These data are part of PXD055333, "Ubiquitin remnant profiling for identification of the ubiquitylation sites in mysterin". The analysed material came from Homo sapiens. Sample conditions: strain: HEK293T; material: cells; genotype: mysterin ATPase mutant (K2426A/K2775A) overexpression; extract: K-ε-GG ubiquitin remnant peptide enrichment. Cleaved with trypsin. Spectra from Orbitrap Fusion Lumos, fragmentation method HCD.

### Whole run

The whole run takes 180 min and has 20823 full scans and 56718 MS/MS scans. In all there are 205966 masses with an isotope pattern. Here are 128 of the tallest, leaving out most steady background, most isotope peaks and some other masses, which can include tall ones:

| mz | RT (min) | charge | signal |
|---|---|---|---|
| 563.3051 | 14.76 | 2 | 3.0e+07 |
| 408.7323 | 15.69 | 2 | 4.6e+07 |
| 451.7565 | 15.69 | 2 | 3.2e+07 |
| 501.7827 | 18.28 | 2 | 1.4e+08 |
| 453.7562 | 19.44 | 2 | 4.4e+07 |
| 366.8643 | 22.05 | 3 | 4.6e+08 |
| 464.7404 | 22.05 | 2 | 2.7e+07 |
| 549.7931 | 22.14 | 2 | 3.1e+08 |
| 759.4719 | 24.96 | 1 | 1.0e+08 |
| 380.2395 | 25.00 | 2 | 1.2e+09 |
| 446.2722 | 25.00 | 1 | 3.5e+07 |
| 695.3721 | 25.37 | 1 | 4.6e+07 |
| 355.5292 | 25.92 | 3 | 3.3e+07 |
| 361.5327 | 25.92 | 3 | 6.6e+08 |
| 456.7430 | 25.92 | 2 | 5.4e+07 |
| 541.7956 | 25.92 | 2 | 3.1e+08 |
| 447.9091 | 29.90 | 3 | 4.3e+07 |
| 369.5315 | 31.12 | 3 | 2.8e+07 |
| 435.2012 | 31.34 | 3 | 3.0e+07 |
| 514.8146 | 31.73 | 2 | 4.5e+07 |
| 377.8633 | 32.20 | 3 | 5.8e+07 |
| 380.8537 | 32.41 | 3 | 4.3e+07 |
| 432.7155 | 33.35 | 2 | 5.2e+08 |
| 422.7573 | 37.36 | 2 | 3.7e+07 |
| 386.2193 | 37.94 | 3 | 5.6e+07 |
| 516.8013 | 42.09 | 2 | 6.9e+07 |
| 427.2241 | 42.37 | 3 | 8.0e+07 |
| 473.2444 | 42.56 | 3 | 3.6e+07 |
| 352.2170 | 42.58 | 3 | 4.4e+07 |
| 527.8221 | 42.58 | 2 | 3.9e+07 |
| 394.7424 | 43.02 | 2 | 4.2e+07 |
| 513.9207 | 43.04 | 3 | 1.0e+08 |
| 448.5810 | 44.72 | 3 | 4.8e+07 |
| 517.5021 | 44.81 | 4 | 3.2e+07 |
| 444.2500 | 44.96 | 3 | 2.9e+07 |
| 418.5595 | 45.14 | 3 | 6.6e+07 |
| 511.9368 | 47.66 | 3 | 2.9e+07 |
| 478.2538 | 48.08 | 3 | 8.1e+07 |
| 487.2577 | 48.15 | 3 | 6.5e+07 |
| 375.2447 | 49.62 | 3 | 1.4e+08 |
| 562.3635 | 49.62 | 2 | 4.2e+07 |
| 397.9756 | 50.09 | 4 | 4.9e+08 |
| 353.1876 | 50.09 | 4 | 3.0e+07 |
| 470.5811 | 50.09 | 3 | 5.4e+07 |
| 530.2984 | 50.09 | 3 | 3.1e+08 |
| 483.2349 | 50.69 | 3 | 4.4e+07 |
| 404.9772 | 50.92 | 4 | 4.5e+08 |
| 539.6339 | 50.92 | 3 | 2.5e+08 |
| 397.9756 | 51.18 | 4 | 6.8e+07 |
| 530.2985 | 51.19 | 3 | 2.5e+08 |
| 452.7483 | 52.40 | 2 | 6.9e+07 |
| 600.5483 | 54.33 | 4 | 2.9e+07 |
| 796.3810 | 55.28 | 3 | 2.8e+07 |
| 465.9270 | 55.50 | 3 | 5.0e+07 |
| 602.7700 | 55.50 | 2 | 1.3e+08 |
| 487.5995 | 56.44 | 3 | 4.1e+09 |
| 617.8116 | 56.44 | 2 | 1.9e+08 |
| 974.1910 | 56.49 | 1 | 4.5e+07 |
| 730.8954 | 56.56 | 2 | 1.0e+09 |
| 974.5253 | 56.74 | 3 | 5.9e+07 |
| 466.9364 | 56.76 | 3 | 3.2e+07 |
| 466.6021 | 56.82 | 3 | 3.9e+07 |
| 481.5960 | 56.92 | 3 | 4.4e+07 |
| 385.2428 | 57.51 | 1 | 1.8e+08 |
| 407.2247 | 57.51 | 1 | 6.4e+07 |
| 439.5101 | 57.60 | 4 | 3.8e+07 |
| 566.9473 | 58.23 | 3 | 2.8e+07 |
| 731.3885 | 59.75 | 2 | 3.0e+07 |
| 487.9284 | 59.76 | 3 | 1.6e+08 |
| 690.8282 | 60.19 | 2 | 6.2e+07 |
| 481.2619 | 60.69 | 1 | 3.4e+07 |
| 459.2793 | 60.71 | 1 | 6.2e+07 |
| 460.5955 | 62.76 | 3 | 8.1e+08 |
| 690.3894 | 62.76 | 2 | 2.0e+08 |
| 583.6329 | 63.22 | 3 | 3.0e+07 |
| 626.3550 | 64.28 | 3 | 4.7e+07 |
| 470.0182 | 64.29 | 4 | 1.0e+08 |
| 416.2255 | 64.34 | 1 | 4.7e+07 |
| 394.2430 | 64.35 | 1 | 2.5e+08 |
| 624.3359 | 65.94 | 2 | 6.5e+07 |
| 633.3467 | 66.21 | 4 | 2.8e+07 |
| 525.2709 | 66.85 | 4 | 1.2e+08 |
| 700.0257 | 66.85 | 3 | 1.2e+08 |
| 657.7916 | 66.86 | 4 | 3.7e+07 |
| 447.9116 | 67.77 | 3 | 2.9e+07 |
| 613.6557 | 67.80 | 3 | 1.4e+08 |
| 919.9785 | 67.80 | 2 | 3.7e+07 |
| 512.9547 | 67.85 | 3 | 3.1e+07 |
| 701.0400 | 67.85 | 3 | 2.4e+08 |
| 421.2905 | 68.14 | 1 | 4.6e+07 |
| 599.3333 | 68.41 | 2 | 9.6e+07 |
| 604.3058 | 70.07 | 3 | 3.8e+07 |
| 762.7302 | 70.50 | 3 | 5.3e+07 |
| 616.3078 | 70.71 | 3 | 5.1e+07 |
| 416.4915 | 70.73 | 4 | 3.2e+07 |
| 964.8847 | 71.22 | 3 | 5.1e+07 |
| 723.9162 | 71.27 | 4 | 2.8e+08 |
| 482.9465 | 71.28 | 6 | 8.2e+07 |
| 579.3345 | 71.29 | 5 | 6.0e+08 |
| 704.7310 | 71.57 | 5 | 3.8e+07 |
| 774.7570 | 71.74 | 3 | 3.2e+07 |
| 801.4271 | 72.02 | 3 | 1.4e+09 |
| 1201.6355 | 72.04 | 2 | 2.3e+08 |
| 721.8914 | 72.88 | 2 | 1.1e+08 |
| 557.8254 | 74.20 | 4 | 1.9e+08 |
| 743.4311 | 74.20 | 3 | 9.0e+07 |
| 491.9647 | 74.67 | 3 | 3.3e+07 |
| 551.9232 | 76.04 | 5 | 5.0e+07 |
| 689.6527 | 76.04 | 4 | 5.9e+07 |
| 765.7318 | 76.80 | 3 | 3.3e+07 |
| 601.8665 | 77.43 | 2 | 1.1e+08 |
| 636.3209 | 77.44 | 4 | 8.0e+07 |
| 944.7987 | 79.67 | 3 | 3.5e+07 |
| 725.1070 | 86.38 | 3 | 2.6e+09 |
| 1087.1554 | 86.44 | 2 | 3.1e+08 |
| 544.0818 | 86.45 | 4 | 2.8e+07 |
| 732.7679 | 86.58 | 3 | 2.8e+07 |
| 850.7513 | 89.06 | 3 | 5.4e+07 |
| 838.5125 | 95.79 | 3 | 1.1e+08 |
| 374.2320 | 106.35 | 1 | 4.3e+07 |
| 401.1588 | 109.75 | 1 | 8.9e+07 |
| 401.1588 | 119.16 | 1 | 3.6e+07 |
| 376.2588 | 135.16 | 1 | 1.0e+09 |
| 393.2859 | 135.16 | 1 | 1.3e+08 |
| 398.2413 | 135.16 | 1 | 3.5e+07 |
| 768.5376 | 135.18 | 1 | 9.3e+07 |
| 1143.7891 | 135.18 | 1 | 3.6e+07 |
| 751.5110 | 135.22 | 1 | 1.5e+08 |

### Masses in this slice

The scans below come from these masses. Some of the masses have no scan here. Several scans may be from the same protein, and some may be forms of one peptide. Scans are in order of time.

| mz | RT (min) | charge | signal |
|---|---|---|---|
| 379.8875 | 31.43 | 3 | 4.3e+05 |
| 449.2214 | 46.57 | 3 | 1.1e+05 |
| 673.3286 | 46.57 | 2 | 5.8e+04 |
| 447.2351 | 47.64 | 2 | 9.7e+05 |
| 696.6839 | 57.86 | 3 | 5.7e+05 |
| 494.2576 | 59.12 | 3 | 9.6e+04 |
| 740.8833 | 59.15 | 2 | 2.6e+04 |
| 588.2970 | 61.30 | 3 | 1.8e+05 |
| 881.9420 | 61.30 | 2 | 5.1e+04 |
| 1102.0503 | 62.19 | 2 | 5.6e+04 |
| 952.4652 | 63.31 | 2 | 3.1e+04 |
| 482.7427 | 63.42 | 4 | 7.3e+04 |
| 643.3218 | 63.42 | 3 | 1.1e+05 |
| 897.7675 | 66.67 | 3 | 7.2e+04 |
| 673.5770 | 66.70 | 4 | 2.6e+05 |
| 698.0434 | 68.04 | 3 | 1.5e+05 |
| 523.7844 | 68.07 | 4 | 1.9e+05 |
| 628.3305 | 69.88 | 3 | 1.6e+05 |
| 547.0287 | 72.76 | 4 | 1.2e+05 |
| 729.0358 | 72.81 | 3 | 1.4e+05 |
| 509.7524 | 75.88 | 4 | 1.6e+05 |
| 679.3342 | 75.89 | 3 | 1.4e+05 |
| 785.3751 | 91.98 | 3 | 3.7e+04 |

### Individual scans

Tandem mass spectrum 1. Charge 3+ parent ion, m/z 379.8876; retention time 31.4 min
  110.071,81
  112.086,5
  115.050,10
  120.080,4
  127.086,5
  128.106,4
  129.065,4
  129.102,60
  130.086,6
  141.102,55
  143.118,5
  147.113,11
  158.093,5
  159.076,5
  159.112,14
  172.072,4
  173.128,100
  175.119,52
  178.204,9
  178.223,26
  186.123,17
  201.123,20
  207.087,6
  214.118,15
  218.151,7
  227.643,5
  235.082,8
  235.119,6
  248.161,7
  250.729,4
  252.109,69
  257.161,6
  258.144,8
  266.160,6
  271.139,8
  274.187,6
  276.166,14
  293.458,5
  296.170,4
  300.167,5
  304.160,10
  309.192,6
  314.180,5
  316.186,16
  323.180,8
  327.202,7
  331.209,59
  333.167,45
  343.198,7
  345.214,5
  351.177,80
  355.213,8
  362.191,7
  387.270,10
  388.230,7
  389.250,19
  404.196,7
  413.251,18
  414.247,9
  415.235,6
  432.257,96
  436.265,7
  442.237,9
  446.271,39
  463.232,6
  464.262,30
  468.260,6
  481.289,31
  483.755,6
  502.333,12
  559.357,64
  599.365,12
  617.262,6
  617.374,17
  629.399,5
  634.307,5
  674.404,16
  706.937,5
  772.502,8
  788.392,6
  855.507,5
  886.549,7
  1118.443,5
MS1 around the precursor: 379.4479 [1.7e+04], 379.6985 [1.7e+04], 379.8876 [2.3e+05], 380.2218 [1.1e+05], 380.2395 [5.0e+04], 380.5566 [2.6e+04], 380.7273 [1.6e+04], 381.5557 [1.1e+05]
Annotation: 432.257 -> y4 | 110.071 -> Imm-H | 351.177 -> b3 | 252.109 -> b2 | 331.209 -> y3 | 175.119 -> y1 | 333.167 -> b3-H2O | 464.262 -> b4 | 186.123 -> int(NV-CO) | 214.118 -> int(NV) | 414.247 -> y4-H2O | 323.180 -> a3 | 235.082 -> b2-NH3 | 258.144 -> int(TGV) | 327.202 -> int(NVI) | 886.549 -> y7 | 436.265 -> a4 | 257.161 -> y2-NH3 | 274.187 -> y2 | 415.235 -> y4-NH3 | 159.076 -> int(TG) | 158.093 -> y1-NH3 | 314.180 -> y3-NH3 | 112.086 -> Imm-R-NH3
Best hit: HNVIK(+114.04)TGVR (prob. 99%)
From: 26S proteasome non-ATPase regulatory subunit 3 (PSMD3, O43242)

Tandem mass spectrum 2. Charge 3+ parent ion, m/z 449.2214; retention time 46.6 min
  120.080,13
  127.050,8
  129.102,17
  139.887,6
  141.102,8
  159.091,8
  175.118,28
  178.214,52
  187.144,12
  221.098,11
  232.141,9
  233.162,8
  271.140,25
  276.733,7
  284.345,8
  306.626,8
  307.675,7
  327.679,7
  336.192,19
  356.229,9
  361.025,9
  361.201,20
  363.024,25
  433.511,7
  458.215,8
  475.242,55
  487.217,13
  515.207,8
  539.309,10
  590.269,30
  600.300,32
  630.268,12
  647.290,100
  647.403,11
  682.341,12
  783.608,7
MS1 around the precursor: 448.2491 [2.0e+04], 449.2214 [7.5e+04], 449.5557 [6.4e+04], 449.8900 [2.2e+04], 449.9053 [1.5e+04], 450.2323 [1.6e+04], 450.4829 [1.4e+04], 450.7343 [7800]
Annotation: 647.290 -> y5 | 475.242 -> y3 | 600.300 -> b4 | 590.269 -> y4 | 175.118 -> y1 | 361.201 -> y2 | 487.217 -> int(K(+114.04)ED) | 682.341 -> b5-NH3 | 630.268 -> y5-NH3 | 356.229 -> b2 | 159.091 -> Imm-W | 458.215 -> y3-NH3
Best hit: IK(+114.04)EDVGDNWR (prob. 99%)
From: Protein Hook homolog 1 (HOOK1, Q9UJC3)

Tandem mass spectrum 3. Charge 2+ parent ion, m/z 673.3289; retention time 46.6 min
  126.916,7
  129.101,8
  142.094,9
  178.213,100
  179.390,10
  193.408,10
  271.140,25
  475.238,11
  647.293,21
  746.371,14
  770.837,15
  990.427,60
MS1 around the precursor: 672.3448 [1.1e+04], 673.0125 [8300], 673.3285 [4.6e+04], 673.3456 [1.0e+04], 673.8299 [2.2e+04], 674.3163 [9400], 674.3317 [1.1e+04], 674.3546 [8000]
Annotation: 990.427 -> y8 | 647.293 -> y5 | 746.371 -> y6 | 475.238 -> y3
Best hit: IK(+114.04)EDVGDNWR (prob. 90%)
From: Protein Hook homolog 1 (HOOK1, Q9UJC3)

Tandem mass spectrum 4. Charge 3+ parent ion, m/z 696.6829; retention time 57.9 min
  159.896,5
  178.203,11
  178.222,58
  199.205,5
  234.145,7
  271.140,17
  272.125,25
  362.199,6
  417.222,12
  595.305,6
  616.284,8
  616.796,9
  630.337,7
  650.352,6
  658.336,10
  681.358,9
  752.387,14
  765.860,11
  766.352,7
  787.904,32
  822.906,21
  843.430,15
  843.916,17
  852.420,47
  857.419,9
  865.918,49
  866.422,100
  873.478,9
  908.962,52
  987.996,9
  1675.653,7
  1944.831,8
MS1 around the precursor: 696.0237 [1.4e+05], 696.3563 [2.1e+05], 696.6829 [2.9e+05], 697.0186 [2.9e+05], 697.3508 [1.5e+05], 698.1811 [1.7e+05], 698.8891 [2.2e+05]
Annotation: 908.962 -> y15^2+ | 852.420 -> y14^2+ | 787.904 -> y13^2+ | 272.125 -> b3 | 843.916 -> y14-NH3^2+ | 843.430 -> y14-H2O^2+ | 752.387 -> y12^2+ | 681.358 -> y6 | 234.145 -> y2 | 595.305 -> y9^2+ | 362.199 -> y3
Best hit: DGVIEASINHEK(+114.04)GYVQSK (prob. 90%)
From: 26S proteasome non-ATPase regulatory subunit 3 (PSMD3, O43242)

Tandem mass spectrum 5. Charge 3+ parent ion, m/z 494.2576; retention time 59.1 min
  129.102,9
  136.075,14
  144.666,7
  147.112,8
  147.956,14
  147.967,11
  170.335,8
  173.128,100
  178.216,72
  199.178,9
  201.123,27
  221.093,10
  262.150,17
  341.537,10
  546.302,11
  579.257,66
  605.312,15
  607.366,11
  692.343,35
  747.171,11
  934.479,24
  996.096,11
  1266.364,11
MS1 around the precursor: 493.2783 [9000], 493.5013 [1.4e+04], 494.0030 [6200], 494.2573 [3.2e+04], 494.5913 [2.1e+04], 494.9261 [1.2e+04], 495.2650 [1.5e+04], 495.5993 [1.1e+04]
Annotation: 173.128 -> a2 | 579.257 -> y5 | 692.343 -> y6 | 201.123 -> b2 | 934.479 -> y7 | 262.150 -> y2 | 605.312 -> y9^2+
Best hit: SLAFQK(+114.04)LGMESR (prob. 99%)
From: Protein Hook homolog 1 (HOOK1, Q9UJC3)

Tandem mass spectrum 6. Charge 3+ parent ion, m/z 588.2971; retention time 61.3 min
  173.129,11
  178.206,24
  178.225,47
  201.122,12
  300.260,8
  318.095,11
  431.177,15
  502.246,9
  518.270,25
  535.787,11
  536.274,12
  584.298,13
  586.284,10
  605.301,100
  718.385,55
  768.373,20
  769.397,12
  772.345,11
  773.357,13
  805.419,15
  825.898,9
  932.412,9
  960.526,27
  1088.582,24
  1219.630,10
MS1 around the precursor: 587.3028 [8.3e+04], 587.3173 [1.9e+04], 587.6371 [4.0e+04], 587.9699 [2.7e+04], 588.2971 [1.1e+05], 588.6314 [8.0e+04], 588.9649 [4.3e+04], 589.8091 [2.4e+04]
Annotation: 605.301 -> y5 | 718.385 -> y6 | 960.526 -> y7 | 518.270 -> y4 | 1088.582 -> y8 | 431.177 -> b4 | 201.122 -> b2 | 535.787 -> y8-H2O^2+ | 318.095 -> int(SDD) | 173.129 -> a2 | 1219.630 -> y9 | 502.246 -> int(MQK(+114.04))
Best hit: ISDDLMQK(+114.04)ISTQNR (prob. 99%)
From: 26S proteasome non-ATPase regulatory subunit 3 (PSMD3, O43242)

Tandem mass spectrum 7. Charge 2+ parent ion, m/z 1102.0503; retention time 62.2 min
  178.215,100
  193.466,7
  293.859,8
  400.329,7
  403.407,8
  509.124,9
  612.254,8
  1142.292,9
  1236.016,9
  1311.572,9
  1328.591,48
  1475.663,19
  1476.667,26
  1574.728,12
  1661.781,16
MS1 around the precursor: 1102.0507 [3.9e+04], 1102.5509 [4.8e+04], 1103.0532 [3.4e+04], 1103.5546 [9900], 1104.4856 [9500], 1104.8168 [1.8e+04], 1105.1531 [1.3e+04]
Annotation: 1328.591 -> y11 | 1476.667 -> y12 isotope | 1475.663 -> y12 | 1661.781 -> y14 | 1574.728 -> y13 | 1311.572 -> y11-NH3
Best hit: LVSK(+114.04)SVFPEQANNNEWAR (prob. 60%)
From: 26S proteasome non-ATPase regulatory subunit 3 (PSMD3, O43242), if the peptide is right

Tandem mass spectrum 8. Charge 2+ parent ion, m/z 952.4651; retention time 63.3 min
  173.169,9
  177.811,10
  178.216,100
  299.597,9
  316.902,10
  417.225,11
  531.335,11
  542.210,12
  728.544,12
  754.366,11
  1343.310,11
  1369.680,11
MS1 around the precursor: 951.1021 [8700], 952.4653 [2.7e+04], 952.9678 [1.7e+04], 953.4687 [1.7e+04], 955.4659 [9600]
Annotation: 1369.680 -> y10 | 754.366 -> y6
Best hit: GYVQSK(+114.04)EMIDIYSTR (prob. 60%)
From: 26S proteasome non-ATPase regulatory subunit 3 (PSMD3, O43242), if the peptide is right

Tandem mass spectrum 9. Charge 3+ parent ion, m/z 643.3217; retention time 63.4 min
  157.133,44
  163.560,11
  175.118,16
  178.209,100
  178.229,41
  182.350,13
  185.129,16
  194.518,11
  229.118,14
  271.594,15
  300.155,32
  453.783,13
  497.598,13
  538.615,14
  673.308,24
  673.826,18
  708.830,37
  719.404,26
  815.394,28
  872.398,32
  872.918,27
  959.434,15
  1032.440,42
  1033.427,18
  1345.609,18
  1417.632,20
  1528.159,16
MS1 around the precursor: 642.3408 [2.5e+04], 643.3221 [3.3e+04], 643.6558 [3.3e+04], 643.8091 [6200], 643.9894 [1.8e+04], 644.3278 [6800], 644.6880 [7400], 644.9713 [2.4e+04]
Annotation: 157.133 -> a2 | 1032.440 -> y7 | 708.830 -> y10^2+ | 300.155 -> b3 | 872.398 -> y6 | 673.308 -> y9^2+ | 1345.609 -> y9 | 185.129 -> b2 | 175.118 -> y1
Best hit: ALDLVAAK(+114.04)C(+57.02)YYYHAR (prob. 99%)
From: 26S proteasome non-ATPase regulatory subunit 3 (PSMD3, O43242)

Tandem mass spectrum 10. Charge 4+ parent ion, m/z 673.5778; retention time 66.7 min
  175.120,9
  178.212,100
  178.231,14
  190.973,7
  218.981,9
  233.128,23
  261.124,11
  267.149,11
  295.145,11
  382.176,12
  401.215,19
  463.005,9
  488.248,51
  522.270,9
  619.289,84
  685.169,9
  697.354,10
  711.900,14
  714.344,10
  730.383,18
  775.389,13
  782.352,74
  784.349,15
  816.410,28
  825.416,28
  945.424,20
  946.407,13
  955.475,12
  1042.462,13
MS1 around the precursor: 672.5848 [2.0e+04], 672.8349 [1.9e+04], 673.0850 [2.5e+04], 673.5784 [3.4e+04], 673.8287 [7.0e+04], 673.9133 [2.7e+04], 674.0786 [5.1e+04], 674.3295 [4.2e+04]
Annotation: 619.289 -> y5 | 782.352 -> y6 | 488.248 -> y4 | 825.416 -> b15^2+ | 816.410 -> b15-H2O^2+ | 233.128 -> int(PY-CO) | 945.424 -> y7 | 401.215 -> y3 | 1042.462 -> y8 | 382.176 -> b3 | 955.475 -> b17^2+ | 267.149 -> a2 | 261.124 -> int(PY) | 295.145 -> b2 | 175.120 -> y1
Best hit: FFSSK(+114.04)TTAAHSLVGTPYYMSPER (prob. 90%)
From: Serine/threonine-protein kinase Nek7 (NEK7, Q8TDX7)

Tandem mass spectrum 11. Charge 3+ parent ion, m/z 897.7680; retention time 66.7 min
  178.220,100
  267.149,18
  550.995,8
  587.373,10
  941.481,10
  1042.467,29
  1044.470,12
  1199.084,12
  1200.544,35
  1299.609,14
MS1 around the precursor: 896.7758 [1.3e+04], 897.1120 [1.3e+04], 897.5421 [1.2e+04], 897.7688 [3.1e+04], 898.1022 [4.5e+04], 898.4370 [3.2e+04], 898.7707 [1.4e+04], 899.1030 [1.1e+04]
Annotation: 1200.544 -> y10 | 1042.467 -> y8 | 267.149 -> a2 | 1299.609 -> y11 | 1199.084 -> y21^2+
Best hit: FFSSK(+114.04)TTAAHSLVGTPYYMSPER (prob. 60%)
From: Serine/threonine-protein kinase Nek7 (NEK7, Q8TDX7), if the peptide is right

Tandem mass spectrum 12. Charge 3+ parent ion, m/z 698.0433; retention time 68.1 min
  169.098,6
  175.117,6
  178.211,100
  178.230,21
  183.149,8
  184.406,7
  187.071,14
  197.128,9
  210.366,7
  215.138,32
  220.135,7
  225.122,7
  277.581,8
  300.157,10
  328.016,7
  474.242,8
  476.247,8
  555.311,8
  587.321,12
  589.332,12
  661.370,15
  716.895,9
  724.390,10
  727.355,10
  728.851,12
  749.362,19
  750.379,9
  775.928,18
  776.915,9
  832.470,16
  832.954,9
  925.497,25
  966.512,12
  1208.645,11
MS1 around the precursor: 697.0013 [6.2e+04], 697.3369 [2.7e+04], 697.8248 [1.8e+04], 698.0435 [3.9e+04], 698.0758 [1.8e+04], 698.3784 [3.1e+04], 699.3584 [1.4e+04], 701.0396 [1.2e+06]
Annotation: 215.138 -> a2 | 925.497 -> y15^2+ | 775.928 -> y12^2+ | 832.470 -> y13^2+ | 661.370 -> y10^2+ | 966.512 -> y8 | 587.321 -> y5 | 1208.645 -> y9 | 724.390 -> y6 | 300.157 -> b3 | 716.895 -> y11-NH3^2+ | 474.242 -> y4 | 225.122 -> b2-H2O | 175.117 -> y1
Best hit: EIGELTQLK(+114.04)ELHIQGNR (prob. 99%)
From: Ras suppressor protein 1 (RSU1, Q15404)

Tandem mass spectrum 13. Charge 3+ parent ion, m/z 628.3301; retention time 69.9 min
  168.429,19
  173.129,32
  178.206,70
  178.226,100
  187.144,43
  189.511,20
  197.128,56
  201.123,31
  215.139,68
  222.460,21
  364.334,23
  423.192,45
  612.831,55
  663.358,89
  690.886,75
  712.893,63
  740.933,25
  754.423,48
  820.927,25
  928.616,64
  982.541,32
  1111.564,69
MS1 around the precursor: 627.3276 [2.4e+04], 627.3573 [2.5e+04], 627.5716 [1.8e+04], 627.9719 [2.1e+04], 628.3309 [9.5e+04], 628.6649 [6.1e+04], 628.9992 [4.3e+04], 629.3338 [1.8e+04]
Annotation: 663.358 -> y10^2+ | 1111.564 -> y8 | 215.139 -> a2 | 712.893 -> y11^2+ | 612.831 -> y9^2+ | 754.423 -> y5 | 982.541 -> y7 | 173.129 -> int(TV-CO) | 201.123 -> int(TV) | 820.927 -> y13^2+
Best hit: ELDTVTLEDIK(+114.04)EHVK (prob. 65%); or ELDTVTLEDIKEHVK(+114.04) (prob. 35%)
The site of the modification is ambiguous.
From: 26S proteasome non-ATPase regulatory subunit 3 (PSMD3, O43242)

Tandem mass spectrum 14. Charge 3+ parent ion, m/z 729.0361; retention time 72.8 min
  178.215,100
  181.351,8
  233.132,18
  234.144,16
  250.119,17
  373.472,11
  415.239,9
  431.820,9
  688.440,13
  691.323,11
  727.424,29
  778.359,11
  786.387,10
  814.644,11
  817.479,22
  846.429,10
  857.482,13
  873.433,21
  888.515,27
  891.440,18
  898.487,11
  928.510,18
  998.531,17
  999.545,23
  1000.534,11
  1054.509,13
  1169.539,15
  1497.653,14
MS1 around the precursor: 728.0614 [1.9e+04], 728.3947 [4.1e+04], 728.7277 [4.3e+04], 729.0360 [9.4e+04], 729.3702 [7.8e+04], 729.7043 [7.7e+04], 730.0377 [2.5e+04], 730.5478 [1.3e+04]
Annotation: 888.515 -> y7 | 999.545 -> y8-NH3 | 817.479 -> y6 | 873.433 -> b7-H2O | 891.440 -> b7 | 250.119 -> a2 | 234.144 -> y2 | 1169.539 -> b9 | 1497.653 -> b12 | 688.440 -> y5 | 1054.509 -> b8 | 778.359 -> b6 | 691.323 -> b5
Best hit: NYLHYSLYDQAEK(+114.04)LVSK (prob. 99%)
From: 26S proteasome non-ATPase regulatory subunit 3 (PSMD3, O43242)

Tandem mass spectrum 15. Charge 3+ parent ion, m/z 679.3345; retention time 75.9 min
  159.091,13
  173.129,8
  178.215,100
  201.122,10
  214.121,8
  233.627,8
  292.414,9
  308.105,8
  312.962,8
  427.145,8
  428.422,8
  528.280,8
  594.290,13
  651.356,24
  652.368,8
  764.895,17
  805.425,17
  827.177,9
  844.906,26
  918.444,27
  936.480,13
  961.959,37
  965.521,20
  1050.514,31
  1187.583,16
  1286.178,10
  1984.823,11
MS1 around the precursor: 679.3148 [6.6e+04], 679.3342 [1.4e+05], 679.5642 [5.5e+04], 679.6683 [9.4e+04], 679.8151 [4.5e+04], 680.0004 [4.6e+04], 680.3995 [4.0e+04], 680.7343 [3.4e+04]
Annotation: 961.959 -> y15^2+ | 1050.514 -> y8 | 918.444 -> y14^2+ | 844.906 -> y13^2+ | 764.895 -> y12^2+ | 805.425 -> y6 | 1187.583 -> y9 | 594.290 -> y9^2+ | 936.480 -> y7 | 201.122 -> b2 | 308.105 -> int(FC(+57.02)) | 173.129 -> a2
Best hit: ISFC(+57.02)LDIHNMSVK(+114.04)AMR (prob. 99%)
From: 26S proteasome non-ATPase regulatory subunit 3 (PSMD3, O43242)

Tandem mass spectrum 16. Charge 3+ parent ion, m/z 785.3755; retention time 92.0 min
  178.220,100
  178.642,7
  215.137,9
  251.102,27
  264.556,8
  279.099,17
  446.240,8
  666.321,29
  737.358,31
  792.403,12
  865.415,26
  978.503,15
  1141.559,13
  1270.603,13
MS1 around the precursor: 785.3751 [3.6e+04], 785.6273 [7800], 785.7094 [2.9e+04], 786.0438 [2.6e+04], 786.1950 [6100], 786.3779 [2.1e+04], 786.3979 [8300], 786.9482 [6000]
Annotation: 737.358 -> y7 | 666.321 -> y6 | 251.102 -> a2 | 865.415 -> y8 | 279.099 -> b2 | 978.503 -> y9 | 1270.603 -> y11 | 1141.559 -> y10 | 215.137 -> int(IT) | 446.240 -> y4
Best hit: DYITYWK(+114.04)EYIQAGYSSPR (prob. 90%)
From: 2-oxoglutarate and iron-dependent oxygenase JMJD4 (JMJD4, Q9H9V9)

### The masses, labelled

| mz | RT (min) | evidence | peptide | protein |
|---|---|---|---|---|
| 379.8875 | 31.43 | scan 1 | HNVIK(+114.04)TGVR | PSMD3 |
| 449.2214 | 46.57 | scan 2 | IK(+114.04)EDVGDNWR | HOOK1 |
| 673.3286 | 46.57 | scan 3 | IK(+114.04)EDVGDNWR | HOOK1 |
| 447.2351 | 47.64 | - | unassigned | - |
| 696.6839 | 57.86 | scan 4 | DGVIEASINHEK(+114.04)GYVQSK | PSMD3 |
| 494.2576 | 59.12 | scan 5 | SLAFQK(+114.04)LGMESR | HOOK1 |
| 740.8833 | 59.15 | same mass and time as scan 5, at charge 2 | SLAFQK(+114.04)LGMESR | HOOK1 |
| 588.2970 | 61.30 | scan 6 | ISDDLMQK(+114.04)ISTQNR | PSMD3 |
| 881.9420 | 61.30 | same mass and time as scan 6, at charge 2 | ISDDLMQK(+114.04)ISTQNR | PSMD3 |
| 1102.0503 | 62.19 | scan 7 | LVSK(+114.04)SVFPEQANNNEWAR (uncertain) | PSMD3, if the peptide is right |
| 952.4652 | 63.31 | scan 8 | GYVQSK(+114.04)EMIDIYSTR (uncertain) | PSMD3, if the peptide is right |
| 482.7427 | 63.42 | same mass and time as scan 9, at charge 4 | ALDLVAAK(+114.04)C(+57.02)YYYHAR | PSMD3 |
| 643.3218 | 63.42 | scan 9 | ALDLVAAK(+114.04)C(+57.02)YYYHAR | PSMD3 |
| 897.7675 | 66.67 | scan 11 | FFSSK(+114.04)TTAAHSLVGTPYYMSPER (uncertain) | NEK7, if the peptide is right |
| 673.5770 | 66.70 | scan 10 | FFSSK(+114.04)TTAAHSLVGTPYYMSPER | NEK7 |
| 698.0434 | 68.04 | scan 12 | EIGELTQLK(+114.04)ELHIQGNR | RSU1 |
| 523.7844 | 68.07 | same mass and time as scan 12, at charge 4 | EIGELTQLK(+114.04)ELHIQGNR | RSU1 |
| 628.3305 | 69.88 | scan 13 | ELDTVTLEDIK(+114.04)EHVK (site uncertain) | PSMD3 |
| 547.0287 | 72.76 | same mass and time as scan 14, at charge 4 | NYLHYSLYDQAEK(+114.04)LVSK | PSMD3 |
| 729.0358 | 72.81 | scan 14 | NYLHYSLYDQAEK(+114.04)LVSK | PSMD3 |
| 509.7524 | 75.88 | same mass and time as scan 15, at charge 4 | ISFC(+57.02)LDIHNMSVK(+114.04)AMR | PSMD3 |
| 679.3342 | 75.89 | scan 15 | ISFC(+57.02)LDIHNMSVK(+114.04)AMR | PSMD3 |
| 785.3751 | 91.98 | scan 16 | DYITYWK(+114.04)EYIQAGYSSPR | JMJD4 |

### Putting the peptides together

- Scans 1, 4, 6, 9, 13, 14 and 15: 7 peptides of 26S proteasome non-ATPase regulatory subunit 3 (PSMD3, O43242). These scans cover residues 66-80, 187-200, 202-216, 257-273, 400-408, 444-461 and 480-495 of its 534 residues. Scans 7 and 8 may belong here too.
- Scans 2, 3 and 5: 2 peptides of Protein Hook homolog 1 (HOOK1, Q9UJC3). These scans cover residues 63-72 and 673-684 of its 728 residues.